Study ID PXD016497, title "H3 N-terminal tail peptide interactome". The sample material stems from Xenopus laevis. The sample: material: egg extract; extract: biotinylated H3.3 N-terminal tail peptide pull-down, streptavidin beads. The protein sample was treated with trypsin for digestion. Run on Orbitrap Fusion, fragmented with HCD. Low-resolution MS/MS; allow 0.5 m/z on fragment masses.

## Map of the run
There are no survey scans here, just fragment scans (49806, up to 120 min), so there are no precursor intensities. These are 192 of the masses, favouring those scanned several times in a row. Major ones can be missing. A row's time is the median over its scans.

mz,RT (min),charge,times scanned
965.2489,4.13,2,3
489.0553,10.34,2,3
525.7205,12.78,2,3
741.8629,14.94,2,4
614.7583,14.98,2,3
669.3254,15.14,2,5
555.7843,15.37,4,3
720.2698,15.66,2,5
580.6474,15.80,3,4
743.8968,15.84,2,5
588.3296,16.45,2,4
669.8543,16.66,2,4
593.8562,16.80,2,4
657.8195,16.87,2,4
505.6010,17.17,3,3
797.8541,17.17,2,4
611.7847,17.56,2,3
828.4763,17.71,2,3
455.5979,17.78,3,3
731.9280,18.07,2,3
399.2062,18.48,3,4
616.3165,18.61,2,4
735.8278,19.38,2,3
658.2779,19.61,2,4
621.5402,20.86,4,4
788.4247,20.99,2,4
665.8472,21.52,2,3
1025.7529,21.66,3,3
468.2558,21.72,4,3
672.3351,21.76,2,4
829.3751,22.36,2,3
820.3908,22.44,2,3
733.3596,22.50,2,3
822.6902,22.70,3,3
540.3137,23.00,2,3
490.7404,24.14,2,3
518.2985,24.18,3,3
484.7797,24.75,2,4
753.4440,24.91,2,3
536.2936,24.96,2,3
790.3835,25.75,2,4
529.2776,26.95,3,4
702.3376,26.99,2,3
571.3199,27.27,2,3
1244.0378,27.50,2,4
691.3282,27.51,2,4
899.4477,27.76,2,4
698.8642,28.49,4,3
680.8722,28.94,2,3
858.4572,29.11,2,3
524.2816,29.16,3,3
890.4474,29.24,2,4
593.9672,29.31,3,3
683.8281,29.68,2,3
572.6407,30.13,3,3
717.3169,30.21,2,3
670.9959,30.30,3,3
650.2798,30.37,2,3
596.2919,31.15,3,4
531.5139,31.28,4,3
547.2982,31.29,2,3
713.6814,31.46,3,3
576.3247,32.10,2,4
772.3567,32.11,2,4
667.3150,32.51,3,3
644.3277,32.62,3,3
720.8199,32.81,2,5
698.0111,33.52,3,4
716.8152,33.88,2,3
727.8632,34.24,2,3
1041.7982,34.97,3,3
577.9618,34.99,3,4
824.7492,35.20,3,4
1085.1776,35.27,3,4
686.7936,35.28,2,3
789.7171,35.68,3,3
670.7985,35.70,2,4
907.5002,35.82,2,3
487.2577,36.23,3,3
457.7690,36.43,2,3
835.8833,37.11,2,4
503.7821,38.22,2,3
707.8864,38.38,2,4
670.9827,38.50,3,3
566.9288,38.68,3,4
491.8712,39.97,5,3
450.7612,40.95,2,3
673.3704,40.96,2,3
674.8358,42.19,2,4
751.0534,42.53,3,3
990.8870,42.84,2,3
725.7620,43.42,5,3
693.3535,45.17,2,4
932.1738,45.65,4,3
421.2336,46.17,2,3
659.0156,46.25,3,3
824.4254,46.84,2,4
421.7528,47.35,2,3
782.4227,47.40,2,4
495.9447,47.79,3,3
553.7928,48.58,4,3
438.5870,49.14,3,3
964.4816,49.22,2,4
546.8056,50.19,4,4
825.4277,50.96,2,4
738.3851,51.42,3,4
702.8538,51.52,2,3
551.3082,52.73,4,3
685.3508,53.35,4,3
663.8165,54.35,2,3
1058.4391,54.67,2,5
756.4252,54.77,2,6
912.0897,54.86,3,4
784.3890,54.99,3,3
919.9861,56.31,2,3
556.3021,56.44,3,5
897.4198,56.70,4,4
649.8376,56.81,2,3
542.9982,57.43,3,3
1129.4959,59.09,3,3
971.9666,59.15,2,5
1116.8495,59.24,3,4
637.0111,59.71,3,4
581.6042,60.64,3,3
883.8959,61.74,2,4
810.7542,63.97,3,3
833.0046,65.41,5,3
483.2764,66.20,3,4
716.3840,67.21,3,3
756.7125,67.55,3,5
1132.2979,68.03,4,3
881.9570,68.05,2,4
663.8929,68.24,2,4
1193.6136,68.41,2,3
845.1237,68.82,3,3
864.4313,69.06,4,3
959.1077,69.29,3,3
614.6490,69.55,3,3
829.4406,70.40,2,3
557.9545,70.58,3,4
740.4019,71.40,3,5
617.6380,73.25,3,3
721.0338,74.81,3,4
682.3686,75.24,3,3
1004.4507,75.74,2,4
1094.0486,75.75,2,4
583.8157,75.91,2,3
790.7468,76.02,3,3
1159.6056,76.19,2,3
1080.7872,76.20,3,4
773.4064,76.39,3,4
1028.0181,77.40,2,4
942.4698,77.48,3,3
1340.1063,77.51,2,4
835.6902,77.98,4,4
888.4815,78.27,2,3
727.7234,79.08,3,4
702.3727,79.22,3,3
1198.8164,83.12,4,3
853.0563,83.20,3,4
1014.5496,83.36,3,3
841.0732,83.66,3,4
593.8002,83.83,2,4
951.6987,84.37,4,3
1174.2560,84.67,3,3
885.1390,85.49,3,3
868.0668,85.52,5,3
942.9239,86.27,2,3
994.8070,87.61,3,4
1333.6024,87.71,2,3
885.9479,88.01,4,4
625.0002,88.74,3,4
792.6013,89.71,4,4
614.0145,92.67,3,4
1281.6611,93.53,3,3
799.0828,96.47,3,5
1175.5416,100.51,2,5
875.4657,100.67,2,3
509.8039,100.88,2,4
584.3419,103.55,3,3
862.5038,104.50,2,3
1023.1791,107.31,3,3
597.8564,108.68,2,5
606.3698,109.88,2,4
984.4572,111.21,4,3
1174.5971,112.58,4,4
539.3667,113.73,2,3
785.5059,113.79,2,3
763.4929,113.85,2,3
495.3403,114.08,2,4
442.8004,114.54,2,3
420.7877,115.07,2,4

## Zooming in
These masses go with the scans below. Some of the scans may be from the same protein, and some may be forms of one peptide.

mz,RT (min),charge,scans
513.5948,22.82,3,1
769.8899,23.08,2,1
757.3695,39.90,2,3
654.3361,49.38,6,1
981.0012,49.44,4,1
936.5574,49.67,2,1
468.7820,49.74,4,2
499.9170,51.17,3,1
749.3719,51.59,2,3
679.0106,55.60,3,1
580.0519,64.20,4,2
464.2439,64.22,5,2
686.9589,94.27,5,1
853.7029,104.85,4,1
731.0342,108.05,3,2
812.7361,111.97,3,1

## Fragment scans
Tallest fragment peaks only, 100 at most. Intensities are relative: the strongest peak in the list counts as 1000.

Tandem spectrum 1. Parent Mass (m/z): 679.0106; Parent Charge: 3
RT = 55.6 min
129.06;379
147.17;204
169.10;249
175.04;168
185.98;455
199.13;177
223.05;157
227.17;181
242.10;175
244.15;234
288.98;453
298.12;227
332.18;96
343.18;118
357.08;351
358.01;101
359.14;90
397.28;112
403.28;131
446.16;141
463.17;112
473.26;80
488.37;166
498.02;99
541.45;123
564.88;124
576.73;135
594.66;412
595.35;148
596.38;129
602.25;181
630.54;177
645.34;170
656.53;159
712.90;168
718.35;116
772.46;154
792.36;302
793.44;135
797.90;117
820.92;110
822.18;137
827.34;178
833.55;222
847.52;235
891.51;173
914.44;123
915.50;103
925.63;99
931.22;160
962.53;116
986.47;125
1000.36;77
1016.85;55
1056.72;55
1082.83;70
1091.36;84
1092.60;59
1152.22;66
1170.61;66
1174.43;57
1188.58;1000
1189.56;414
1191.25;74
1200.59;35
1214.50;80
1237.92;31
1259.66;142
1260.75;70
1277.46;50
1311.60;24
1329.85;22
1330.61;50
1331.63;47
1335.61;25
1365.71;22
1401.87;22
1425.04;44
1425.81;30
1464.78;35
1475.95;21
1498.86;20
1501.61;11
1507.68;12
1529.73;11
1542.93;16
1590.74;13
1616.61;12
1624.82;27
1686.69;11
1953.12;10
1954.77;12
Potential peptides:
1. ANCIDSTAAPEAVFAAEVKK (99%)
Fragment ions: 147.17 y1+, 645.34 y6+, 792.36 y7+, 891.51 y8+, 446.16 y8++, 962.53 y9+, 1188.58 y11+, 594.66 y11++, 1259.66 y12+, 630.54 y12++, 1330.61 y13+, 925.63 y18++, 185.98 b2+, 288.98 b3+, 129.06 y1-H2O+, 1170.61 y11-H2O+, 793.44 y7+ iso1, 1189.56 y11+ iso1, 1260.75 y12+ iso1, 1331.63 y13+ iso1

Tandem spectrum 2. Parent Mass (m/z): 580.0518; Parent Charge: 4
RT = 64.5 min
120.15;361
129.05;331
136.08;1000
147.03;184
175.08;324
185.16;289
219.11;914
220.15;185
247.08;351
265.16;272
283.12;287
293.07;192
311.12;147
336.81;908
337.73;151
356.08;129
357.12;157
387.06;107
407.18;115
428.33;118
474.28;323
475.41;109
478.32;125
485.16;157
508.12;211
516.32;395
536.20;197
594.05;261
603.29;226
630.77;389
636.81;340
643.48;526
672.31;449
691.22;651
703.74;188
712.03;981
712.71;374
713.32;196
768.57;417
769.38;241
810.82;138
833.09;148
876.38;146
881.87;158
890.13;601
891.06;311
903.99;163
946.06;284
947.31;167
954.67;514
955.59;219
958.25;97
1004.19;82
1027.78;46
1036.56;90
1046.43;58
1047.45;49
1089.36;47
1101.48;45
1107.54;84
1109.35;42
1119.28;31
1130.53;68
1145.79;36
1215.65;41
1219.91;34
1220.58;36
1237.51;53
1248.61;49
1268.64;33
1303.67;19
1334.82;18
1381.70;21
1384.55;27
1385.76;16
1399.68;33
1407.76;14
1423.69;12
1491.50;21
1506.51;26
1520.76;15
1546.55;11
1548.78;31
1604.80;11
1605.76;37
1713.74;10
Potential peptides:
1. VFYENEIHALWKDFPPRR (99%)
Fragment ions: 175.08 y1+, 428.33 y3+, 672.31 y5+, 336.81 y5++, 1101.48 y8+, 643.48 y10++, 712.03 y11++, 768.57 y12++, 833.09 y13++, 890.13 y14++, 594.05 y14+++, 954.67 y15++, 636.81 y15+++, 691.22 y16+++, 1109.35 y17++, 247.08 b2+, 630.77 b15+++, 1268.64 y10-NH3+, 1384.55 b11-H2O+, 219.11 a2+, 120.15 imm(F), 136.08 imm(Y)

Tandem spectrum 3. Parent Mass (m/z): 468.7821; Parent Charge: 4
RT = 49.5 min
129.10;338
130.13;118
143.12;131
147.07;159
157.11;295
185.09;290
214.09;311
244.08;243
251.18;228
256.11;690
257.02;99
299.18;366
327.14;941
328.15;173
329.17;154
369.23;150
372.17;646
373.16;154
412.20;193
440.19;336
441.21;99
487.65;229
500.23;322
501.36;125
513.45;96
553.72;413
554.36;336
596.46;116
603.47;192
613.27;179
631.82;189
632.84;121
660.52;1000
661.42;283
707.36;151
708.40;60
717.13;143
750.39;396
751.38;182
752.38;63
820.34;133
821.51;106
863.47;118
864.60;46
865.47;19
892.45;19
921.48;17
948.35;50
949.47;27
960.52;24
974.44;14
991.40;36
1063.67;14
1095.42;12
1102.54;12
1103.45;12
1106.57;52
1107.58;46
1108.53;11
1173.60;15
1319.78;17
Potential peptides:
1. IAAAILGGVDQIHIKPGAK (99%)
Fragment ions: 147.07 y1+, 372.17 y4+, 500.23 y5+, 613.27 y6+, 750.39 y7+, 1106.57 y10+, 553.72 y10++, 603.47 y11++, 631.82 y12++, 1319.78 y13+, 660.52 y13++, 717.13 y14++, 185.09 b2+, 256.11 b3+, 327.14 b4+, 440.19 b5+, 157.11 a2+, 299.18 a4+, 412.20 a5+, 373.16 y4+ iso1, 501.36 y5+ iso1, 751.38 y7+ iso1

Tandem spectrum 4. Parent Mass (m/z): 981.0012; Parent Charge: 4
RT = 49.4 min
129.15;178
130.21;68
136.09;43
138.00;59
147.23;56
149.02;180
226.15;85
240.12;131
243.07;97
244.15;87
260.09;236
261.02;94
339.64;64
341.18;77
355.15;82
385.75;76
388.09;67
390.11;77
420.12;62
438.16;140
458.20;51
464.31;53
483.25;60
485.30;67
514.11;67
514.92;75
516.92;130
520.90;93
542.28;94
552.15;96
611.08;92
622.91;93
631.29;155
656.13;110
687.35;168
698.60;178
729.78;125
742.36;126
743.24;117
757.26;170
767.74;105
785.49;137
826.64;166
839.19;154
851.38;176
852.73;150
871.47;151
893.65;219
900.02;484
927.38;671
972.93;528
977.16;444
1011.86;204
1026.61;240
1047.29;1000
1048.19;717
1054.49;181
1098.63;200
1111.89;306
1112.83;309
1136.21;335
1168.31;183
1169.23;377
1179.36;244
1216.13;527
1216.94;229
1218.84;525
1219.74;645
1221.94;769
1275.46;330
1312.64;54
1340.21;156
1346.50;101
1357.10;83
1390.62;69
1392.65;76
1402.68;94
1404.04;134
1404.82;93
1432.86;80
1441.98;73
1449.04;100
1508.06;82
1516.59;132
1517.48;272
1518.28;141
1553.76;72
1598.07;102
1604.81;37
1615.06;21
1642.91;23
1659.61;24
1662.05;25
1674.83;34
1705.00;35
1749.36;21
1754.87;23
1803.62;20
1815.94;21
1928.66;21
Potential peptides:
1. MQQENMKPQEQLTLEPYERDHAVVVGIYRPPPK (99%)
Fragment ions: 147.23 y1+, 341.18 y3+, 438.16 y4+, 757.26 y6+, 927.38 y8+, 464.31 y8++, 1026.61 y9+, 514.11 y9++, 1432.86 y13+, 852.73 y15++, 1047.29 y18++, 698.60 y18+++, 1111.89 y19++, 1168.31 y20++, 1218.84 y21++, 1275.46 y22++, 1404.04 y24++, 1516.59 y26++, 260.09 b2+, 388.09 b3+, 631.29 b5+, 622.91 b10++, 900.02 b22+++, 129.15 y1-H2O+, 226.15 y2-H2O+, 420.12 y4-H2O+, 1815.94 y16-NH3+, 243.07 b2-NH3+, 1340.21 b22-H2O++, 1517.48 b26-H2O++, 136.09 imm(Y)

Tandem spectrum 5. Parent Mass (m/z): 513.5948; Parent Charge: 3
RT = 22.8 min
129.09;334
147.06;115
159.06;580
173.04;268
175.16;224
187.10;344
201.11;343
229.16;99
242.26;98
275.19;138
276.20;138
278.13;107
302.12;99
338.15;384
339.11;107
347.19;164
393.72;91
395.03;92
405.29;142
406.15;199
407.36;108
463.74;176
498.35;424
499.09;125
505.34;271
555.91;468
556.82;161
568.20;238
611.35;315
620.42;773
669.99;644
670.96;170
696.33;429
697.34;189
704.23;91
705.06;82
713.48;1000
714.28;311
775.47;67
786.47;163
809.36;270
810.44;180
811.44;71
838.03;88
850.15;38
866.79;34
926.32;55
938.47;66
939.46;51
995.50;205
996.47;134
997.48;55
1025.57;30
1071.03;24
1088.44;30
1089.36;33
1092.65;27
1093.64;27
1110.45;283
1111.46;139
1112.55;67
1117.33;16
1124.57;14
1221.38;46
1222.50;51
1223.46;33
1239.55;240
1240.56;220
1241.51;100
Potential peptides:
1. ISVEDGEIKTEYR (99%)
Fragment ions: 175.16 y1+, 338.15 y2+, 568.20 y4+, 696.33 y5+, 809.36 y6+, 405.29 y6++, 938.47 y7+, 995.50 y8+, 498.35 y8++, 1110.45 y9+, 555.91 y9++, 1239.55 y10+, 620.42 y10++, 669.99 y11++, 713.48 y12++, 201.11 b2+, 1222.50 y10-NH3+, 611.35 y10-H2O++, 173.04 a2+, 697.34 y5+ iso1, 810.44 y6+ iso1, 939.46 y7+ iso1, 996.47 y8+ iso1, 1111.46 y9+ iso1, 1223.46 y10-NH3+ iso1, 1240.56 y10+ iso1

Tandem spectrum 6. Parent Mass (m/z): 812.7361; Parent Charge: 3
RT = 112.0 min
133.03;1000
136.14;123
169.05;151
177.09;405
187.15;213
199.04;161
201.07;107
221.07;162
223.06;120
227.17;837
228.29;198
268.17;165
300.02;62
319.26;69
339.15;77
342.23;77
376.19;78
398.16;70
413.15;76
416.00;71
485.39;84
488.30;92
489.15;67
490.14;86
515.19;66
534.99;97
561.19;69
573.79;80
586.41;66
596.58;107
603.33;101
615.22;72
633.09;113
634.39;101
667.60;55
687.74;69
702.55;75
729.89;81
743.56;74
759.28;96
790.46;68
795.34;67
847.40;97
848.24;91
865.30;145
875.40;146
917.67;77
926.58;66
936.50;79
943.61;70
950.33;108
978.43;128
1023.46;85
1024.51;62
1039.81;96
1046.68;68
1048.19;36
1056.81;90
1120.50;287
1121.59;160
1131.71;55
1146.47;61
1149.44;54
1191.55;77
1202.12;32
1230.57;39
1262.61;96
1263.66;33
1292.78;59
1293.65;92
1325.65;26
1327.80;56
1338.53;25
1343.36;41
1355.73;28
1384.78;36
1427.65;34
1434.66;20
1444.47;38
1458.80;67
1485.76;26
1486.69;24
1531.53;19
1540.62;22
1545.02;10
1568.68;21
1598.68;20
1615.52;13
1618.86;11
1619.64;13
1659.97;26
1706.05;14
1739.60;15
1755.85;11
Potential peptides:
1. TLSGFDDEIPVAAPSFWDLEVK (90%)
Fragment ions: 488.30 y4+, 603.33 y5+, 936.50 y7+, 1023.46 y8+, 1120.50 y9+, 1191.55 y10+, 596.58 y10++, 1262.61 y11+, 1458.80 y13+, 729.89 y13++, 1039.81 y18++, 865.30 b8+, 978.43 b9+, 917.67 b17++, 847.40 b8-H2O+, 187.15 a2+, 950.33 a9+, 1024.51 y8+ iso1, 1121.59 y9+ iso1, 1263.66 y11+ iso1

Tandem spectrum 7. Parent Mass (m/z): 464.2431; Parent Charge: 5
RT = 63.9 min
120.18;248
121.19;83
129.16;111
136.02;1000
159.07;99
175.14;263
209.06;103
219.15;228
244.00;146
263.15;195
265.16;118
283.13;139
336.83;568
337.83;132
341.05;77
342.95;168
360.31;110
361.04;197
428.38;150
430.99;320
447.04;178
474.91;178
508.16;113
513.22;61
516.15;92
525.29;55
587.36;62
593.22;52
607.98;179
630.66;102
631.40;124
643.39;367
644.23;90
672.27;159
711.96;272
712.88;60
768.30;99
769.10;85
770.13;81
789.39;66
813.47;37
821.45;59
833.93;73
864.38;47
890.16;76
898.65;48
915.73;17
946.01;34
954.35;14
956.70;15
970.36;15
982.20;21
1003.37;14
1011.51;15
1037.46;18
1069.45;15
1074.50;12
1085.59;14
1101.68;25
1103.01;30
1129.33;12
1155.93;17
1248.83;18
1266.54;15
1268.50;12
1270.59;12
The same neutral mass as scan 2, in a different charge state. Recurring here: that scan's y3+, y5+, y5++, y8+, y10++, y11++, y12++ and y14++.
Potential peptides:
1. VFYENEIHALWKDFPPRR (99%)
Fragment ions: 175.14 y1+, 428.38 y3+, 525.29 y4+, 263.15 y4++, 672.27 y5+, 336.83 y5++, 1101.68 y8+, 607.98 y9++, 643.39 y10++, 711.96 y11++, 768.30 y12++, 890.16 y14++, 898.65 y7-NH3+, 219.15 a2+, 120.18 imm(F), 136.02 imm(Y), 159.07 imm(W)

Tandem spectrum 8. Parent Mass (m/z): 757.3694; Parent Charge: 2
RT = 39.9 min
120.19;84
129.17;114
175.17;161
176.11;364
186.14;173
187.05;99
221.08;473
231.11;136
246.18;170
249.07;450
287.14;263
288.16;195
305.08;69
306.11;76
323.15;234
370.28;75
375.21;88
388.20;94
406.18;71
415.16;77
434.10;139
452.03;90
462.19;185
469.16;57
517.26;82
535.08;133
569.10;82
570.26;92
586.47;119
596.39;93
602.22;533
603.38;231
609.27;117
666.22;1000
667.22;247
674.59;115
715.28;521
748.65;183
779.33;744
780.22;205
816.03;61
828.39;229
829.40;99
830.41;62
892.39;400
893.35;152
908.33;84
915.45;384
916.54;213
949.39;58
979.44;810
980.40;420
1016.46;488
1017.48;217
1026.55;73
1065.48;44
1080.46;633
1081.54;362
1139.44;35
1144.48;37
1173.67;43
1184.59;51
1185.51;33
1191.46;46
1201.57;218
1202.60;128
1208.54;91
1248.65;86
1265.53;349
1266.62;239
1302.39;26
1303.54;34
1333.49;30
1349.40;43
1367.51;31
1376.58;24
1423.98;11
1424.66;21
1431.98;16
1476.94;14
Potential peptides:
1. FTGQTSLLGM(+15.99)SEAR (99%)
Fragment ions: 175.17 y1+, 246.18 y2+, 375.21 y3+, 462.19 y4+, 609.27 y5+, 666.22 y6+, 779.33 y7+, 892.39 y8+, 979.44 y9+, 1080.46 y10+, 1208.54 y11+, 1265.53 y12+, 249.07 b2+, 306.11 b3+, 434.10 b4+, 535.08 b5+, 1139.44 b11+, 1191.46 y11-NH3+, 231.11 b2-H2O+, 517.26 b5-H2O+, 221.08 a2+, 406.18 a4+, 748.65 prec-H2O++, 667.22 y6+ iso1, 780.22 y7+ iso1, 893.35 y8+ iso1, 980.40 y9+ iso1, 1081.54 y10+ iso1, 1266.62 y12+ iso1

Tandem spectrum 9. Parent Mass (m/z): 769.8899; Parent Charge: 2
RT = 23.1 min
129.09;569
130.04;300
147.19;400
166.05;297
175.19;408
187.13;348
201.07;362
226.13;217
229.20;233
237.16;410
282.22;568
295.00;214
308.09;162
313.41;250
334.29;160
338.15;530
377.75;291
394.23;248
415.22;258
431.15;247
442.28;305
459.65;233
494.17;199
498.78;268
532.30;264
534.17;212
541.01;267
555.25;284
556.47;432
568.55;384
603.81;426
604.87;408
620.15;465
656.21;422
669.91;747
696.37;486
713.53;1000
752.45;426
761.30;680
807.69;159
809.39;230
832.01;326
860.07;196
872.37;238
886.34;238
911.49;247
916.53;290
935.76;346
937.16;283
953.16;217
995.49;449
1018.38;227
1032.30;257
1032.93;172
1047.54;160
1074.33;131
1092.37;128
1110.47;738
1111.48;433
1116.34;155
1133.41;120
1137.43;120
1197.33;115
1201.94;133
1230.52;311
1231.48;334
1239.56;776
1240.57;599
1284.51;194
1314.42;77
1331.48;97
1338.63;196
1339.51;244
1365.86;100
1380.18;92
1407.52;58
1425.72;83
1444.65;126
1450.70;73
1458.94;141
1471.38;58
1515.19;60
The same neutral mass as scan 5, at another charge and at about the same time. Recurring here: scan 5's y5+, y6+, y8+, y9+, y10+, y10++, y11++ and y12++.
Potential peptides:
1. ISVEDGEIKTEYR (99%)
Fragment ions: 175.19 y1+, 338.15 y2+, 696.37 y5+, 809.39 y6+, 995.49 y8+, 1110.47 y9+, 1239.56 y10+, 620.15 y10++, 1338.63 y11+, 669.91 y11++, 1425.72 y12+, 713.53 y12++, 201.07 b2+, 1407.52 y12-H2O+, 282.22 b3-H2O+, 1111.48 y9+ iso1, 1240.57 y10+ iso1

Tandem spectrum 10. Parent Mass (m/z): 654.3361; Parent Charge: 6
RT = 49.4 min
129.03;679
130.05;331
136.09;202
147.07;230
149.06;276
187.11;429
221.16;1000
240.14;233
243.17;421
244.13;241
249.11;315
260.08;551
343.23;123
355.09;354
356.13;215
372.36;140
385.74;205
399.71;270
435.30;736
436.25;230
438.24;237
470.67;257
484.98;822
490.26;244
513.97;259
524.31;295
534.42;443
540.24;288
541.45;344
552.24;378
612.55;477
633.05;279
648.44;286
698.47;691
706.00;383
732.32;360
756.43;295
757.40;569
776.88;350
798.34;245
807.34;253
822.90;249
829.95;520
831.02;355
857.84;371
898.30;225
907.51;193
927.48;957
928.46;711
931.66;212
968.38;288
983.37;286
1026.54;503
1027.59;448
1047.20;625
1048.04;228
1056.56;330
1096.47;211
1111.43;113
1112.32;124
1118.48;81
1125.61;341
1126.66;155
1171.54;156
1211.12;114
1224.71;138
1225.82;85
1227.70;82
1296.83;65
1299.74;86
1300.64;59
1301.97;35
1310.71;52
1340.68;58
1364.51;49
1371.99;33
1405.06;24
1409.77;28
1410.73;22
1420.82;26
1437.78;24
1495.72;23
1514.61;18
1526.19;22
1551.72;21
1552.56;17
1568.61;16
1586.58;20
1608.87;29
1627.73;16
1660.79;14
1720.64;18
Same neutral mass as scan 4, at another charge and at about the same time. The peaks in common include scan 4's y4+, y6+, y8+, y9+, y9++, y18++, y18+++ and y19++.
Potential peptides:
1. MQQENMKPQEQLTLEPYERDHAVVVGIYRPPPK (90%)
Fragment ions: 147.07 y1+, 438.24 y4+, 757.40 y6+, 927.48 y8+, 1026.54 y9+, 513.97 y9++, 1125.61 y10+, 1224.71 y11+, 648.44 y12++, 1047.20 y18++, 698.47 y18+++, 1111.43 y19++, 260.08 b2+, 1586.58 b13+, 1526.19 b26++, 129.03 y1-H2O+, 136.09 imm(Y), 928.46 y8+ iso1, 1126.66 y10+ iso1, 1225.82 y11+ iso1

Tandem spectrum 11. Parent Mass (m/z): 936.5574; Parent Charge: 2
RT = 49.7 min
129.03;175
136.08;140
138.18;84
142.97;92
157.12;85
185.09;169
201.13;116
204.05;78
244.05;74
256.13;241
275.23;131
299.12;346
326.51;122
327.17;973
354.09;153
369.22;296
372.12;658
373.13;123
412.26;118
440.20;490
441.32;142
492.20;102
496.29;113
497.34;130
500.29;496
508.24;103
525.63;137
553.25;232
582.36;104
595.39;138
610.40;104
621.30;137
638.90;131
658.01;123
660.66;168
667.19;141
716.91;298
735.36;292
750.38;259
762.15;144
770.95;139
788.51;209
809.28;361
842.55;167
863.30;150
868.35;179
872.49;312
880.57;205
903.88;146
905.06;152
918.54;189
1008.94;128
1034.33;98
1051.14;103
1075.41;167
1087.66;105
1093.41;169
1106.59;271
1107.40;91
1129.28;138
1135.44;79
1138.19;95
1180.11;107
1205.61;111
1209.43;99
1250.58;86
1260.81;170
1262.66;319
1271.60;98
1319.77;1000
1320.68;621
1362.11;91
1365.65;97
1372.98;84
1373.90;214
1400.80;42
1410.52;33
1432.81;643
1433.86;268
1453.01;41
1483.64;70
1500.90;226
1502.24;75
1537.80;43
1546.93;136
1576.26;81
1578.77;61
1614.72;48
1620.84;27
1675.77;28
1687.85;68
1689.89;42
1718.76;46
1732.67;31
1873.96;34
The same neutral mass as scan 3, in a different charge state and at about the same time. The peaks in common include that scan's b4+, b5+, y4+, y5+, y7+, y10+, y13+ and y14++.
Potential peptides:
1. IAAAILGGVDQIHIKPGAK (99%)
Fragment ions: 275.23 y3+, 372.12 y4+, 500.29 y5+, 750.38 y7+, 496.29 y9++, 1106.59 y10+, 1205.61 y11+, 1262.66 y12+, 1319.77 y13+, 1432.81 y14+, 716.91 y14++, 809.28 y16++, 1687.85 y17+, 185.09 b2+, 256.13 b3+, 327.17 b4+, 440.20 b5+, 553.25 b6+, 610.40 b7+, 1500.90 b15+, 129.03 y1-H2O+, 201.13 y2-NH3+, 354.09 y4-H2O+, 595.39 y6-H2O+, 157.12 a2+, 299.12 a4+, 412.26 a5+, 582.36 a7+, 373.13 y4+ iso1, 441.32 b5+ iso1, 1107.40 y10+ iso1, 1320.68 y13+ iso1, 1433.86 y14+ iso1

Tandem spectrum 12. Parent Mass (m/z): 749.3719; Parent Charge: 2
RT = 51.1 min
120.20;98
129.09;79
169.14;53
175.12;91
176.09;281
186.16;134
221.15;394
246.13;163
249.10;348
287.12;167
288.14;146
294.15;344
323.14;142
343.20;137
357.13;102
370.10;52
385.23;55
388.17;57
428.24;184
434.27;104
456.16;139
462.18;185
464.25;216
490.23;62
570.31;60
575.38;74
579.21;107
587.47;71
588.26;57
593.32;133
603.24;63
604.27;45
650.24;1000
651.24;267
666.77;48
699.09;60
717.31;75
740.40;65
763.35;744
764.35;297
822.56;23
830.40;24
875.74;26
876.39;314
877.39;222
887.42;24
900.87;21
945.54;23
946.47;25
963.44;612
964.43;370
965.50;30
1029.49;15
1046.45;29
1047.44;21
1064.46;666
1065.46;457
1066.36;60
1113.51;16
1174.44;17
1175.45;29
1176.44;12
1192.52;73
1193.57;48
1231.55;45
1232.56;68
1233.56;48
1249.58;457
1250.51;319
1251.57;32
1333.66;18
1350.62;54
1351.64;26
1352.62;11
Compared with scan 8, the neutral mass is about 16.00 Da lighter. Recurring here: that scan's b2+, b4+, y1+, y2+ and y4+. Moved by the same mass: that scan's y5+ to 593.32, y6+ to 650.24, y7+ to 763.35, y8+ to 876.39, y9+ to 963.44.
Potential peptides:
1. FTGQTSLLGMSEAR (99%)
Fragment ions: 175.12 y1+, 246.13 y2+, 462.18 y4+, 593.32 y5+, 650.24 y6+, 763.35 y7+, 876.39 y8+, 963.44 y9+, 1064.46 y10+, 1192.52 y11+, 1249.58 y12+, 1350.62 y13+, 249.10 b2+, 434.27 b4+, 357.13 y3-H2O+, 945.54 y9-H2O+, 946.47 y9-NH3+, 1046.45 y10-H2O+, 1175.45 y11-NH3+, 1231.55 y12-H2O+, 1232.56 y12-NH3+, 1333.66 y13-NH3+, 666.77 y13-H2O++, 717.31 b7-H2O+, 830.40 b8-H2O+, 887.42 b9-H2O+, 221.15 a2+, 740.40 prec-H2O++, 651.24 y6+ iso1, 764.35 y7+ iso1, 877.39 y8+ iso1, 964.43 y9+ iso1, 1065.46 y10+ iso1, 1176.44 y11-NH3+ iso1, 1193.57 y11+ iso1, 1233.56 y12-NH3+ iso1, 1250.51 y12+ iso1, 1351.64 y13+ iso1

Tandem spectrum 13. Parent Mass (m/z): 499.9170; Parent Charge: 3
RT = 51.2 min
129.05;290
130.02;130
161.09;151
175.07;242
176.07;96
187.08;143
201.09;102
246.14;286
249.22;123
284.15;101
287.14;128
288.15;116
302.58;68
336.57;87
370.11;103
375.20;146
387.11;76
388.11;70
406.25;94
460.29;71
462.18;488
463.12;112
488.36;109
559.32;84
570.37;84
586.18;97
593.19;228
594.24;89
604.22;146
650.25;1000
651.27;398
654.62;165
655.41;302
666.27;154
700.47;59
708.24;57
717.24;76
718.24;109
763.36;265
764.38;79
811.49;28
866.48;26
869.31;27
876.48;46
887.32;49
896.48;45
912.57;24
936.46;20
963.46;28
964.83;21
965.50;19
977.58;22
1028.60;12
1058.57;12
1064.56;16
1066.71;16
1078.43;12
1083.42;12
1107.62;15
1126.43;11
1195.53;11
Same neutral mass as scan 12, in a different charge state and at about the same time. Recurring here: scan 12's y2+, y4+, y5+, y6+, y7+, y8+, y9+ and y10+.
Potential peptides:
1. FTGQTSLLGMSEAR (99%)
Fragment ions: 175.07 y1+, 246.14 y2+, 375.20 y3+, 462.18 y4+, 593.19 y5+, 650.25 y6+, 763.36 y7+, 876.48 y8+, 963.46 y9+, 1064.56 y10+, 249.22 b2+, 604.22 b6-H2O+, 717.24 b7-H2O+, 463.12 y4+ iso1, 594.24 y5+ iso1, 651.27 y6+ iso1, 764.38 y7+ iso1

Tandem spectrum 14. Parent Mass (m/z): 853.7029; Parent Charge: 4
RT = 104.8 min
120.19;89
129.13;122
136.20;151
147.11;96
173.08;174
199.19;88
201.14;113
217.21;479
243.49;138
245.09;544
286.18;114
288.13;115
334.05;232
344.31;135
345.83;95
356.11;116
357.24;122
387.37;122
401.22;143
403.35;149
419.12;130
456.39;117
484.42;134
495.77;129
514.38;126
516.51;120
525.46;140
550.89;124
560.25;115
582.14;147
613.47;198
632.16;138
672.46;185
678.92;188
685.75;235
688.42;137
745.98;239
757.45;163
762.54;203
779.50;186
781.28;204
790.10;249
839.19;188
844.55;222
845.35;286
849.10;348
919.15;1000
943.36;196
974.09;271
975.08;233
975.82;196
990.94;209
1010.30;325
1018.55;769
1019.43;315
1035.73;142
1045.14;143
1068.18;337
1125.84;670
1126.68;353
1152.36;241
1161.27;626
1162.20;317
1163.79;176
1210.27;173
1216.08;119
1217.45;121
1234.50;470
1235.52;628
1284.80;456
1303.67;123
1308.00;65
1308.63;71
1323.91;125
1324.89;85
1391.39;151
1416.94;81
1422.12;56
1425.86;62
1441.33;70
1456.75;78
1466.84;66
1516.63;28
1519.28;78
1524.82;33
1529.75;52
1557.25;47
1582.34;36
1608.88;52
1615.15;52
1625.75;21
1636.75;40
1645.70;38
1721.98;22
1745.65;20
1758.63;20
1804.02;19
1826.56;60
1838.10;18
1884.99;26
Potential peptides:
1. MLVGMVDVVFADVAQPDQTRIVALNAHNFLK (99%)
Fragment ions: 147.11 y1+, 919.15 y16++, 1018.55 y18++, 1068.18 y19++, 1125.84 y20++, 1161.27 y21++, 1234.50 y22++, 1391.39 y25++, 245.09 b2+, 344.31 b3+, 401.22 b4+, 845.35 b8+, 129.13 y1-H2O+, 1721.98 y15-H2O+, 974.09 y17-H2O++, 779.50 b15-H2O++, 217.21 a2+, 514.38 y9++ or b5-H2O+, 849.10 prec-H2O++++, 120.19 imm(F)

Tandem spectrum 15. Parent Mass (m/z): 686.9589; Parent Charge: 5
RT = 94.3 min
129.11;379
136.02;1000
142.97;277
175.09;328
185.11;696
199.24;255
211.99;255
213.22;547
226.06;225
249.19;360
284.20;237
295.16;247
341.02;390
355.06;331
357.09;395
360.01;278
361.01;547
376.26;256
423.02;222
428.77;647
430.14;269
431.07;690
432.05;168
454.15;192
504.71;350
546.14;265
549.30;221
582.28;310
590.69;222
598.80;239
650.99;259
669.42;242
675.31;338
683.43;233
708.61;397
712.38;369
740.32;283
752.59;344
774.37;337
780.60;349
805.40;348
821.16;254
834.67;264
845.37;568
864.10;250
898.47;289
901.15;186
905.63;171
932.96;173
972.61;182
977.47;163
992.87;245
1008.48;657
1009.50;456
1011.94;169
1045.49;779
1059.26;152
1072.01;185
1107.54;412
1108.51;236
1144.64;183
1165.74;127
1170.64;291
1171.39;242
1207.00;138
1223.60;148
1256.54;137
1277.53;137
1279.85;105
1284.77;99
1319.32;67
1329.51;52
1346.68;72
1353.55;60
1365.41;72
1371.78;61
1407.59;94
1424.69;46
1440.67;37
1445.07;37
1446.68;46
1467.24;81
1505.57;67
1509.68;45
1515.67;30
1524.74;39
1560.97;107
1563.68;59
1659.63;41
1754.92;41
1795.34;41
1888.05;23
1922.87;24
Potential peptides:
1. VLYLGAASGTTVSHVSDIVGPEGLVYAVEFSHR (99%)
Fragment ions: 175.09 y1+, 546.14 y4+, 675.31 y5+, 774.37 y6+, 845.37 y7+, 1008.48 y8+, 504.71 y8++, 1107.54 y9+, 1277.53 y11+, 752.59 y13++, 1888.05 y17+, 1407.59 y27++, 213.22 b2+, 376.26 b3+, 1329.51 b27++, 295.16 y2-NH3+, 1754.92 y16-H2O+, 821.16 b17-H2O++, 1284.77 b26-H2O++, 185.11 a2+, 683.43 prec-H2O^5, 136.02 imm(Y), 1009.50 y8+ iso1, 1108.51 y9+ iso1

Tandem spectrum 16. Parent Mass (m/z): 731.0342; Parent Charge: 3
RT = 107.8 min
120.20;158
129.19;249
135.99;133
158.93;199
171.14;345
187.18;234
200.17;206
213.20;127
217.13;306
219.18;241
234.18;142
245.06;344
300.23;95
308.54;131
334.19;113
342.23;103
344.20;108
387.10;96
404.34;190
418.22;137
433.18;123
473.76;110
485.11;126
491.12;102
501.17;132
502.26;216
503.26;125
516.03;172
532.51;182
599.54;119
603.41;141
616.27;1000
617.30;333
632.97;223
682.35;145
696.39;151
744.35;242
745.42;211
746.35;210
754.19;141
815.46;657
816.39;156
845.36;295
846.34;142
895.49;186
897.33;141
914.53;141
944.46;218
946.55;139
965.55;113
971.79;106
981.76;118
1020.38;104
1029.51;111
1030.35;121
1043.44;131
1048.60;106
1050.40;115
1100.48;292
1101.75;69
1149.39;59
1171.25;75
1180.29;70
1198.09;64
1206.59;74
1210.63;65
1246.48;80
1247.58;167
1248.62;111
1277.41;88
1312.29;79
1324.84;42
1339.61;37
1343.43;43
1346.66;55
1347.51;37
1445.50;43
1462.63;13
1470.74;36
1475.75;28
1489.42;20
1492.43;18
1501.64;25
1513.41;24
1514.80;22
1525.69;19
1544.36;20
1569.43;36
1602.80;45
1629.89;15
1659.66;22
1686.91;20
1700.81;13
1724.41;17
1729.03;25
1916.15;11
Relative to scan 14, this peptide measures about 1220.70 Da lighter. The peaks in common include scan 14's b2+, b3+ and b8+. Shifted by that mass, divided by the ion's charge: that scan's y16++ to 308.54 (y5++ here).
Potential peptides:
1. MLVGMVDVVFADVAQPDQTR (99%)
Fragment ions: 404.34 y3+, 616.27 y5+, 308.54 y5++, 744.35 y6+, 815.46 y7+, 914.53 y8+, 1029.51 y9+, 1100.48 y10+, 1247.58 y11+, 1346.66 y12+, 1030.35 y19++, 245.06 b2+, 344.20 b3+, 845.36 b8+, 944.46 b9+, 387.10 y3-NH3+, 501.17 y4-H2O+, 502.26 y4-NH3+, 897.33 y8-NH3+, 217.13 a2+, 120.20 imm(F), 617.30 y5+ iso1, 816.39 y7+ iso1, 846.34 b8+ iso1, 1248.62 y11+ iso1, 1347.51 y12+ iso1

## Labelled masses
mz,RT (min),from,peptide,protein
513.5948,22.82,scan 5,ISVEDGEIKTEYR,fbl.L
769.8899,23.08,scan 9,ISVEDGEIKTEYR,fbl.L
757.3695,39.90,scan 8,FTGQTSLLGM(+15.99)SEAR,xlZPA
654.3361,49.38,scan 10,MQQENMKPQEQLTLEPYERDHAVVVGIYRPPPK,fbl.L
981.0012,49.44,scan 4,MQQENMKPQEQLTLEPYERDHAVVVGIYRPPPK,fbl.L
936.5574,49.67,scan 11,IAAAILGGVDQIHIKPGAK,fbl.L
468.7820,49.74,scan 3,IAAAILGGVDQIHIKPGAK,fbl.L
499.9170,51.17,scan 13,FTGQTSLLGMSEAR,xlZPA
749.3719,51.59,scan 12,FTGQTSLLGMSEAR,xlZPA
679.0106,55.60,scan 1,ANCIDSTAAPEAVFAAEVKK,fbl.L
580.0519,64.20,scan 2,VFYENEIHALWKDFPPRR,xlZPA
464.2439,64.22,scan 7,VFYENEIHALWKDFPPRR,xlZPA
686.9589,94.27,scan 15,VLYLGAASGTTVSHVSDIVGPEGLVYAVEFSHR,fbl.L
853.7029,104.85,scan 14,MLVGMVDVVFADVAQPDQTRIVALNAHNFLK,fbl.L
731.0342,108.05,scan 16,MLVGMVDVVFADVAQPDQTR,fbl.L
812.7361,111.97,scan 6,TLSGFDDEIPVAAPSFWDLEVK,xlZPA

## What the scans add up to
- Scans 1, 3, 4, 5, 9, 10, 11, 14, 15 and 16: 7 peptides of rRNA 2'-O-methyltransferase fibrillarin (fbl.L, A0A8J0T448). These scans cover residues 132-144, 153-204, 234-264 and 275-327 of its 330 residues.
- Scans 2, 6, 7, 8, 12 and 13: 3 peptides of XlZPA protein (xlZPA, Q32N43). These scans cover residues 151-186 and 412-429 of its 702 residues.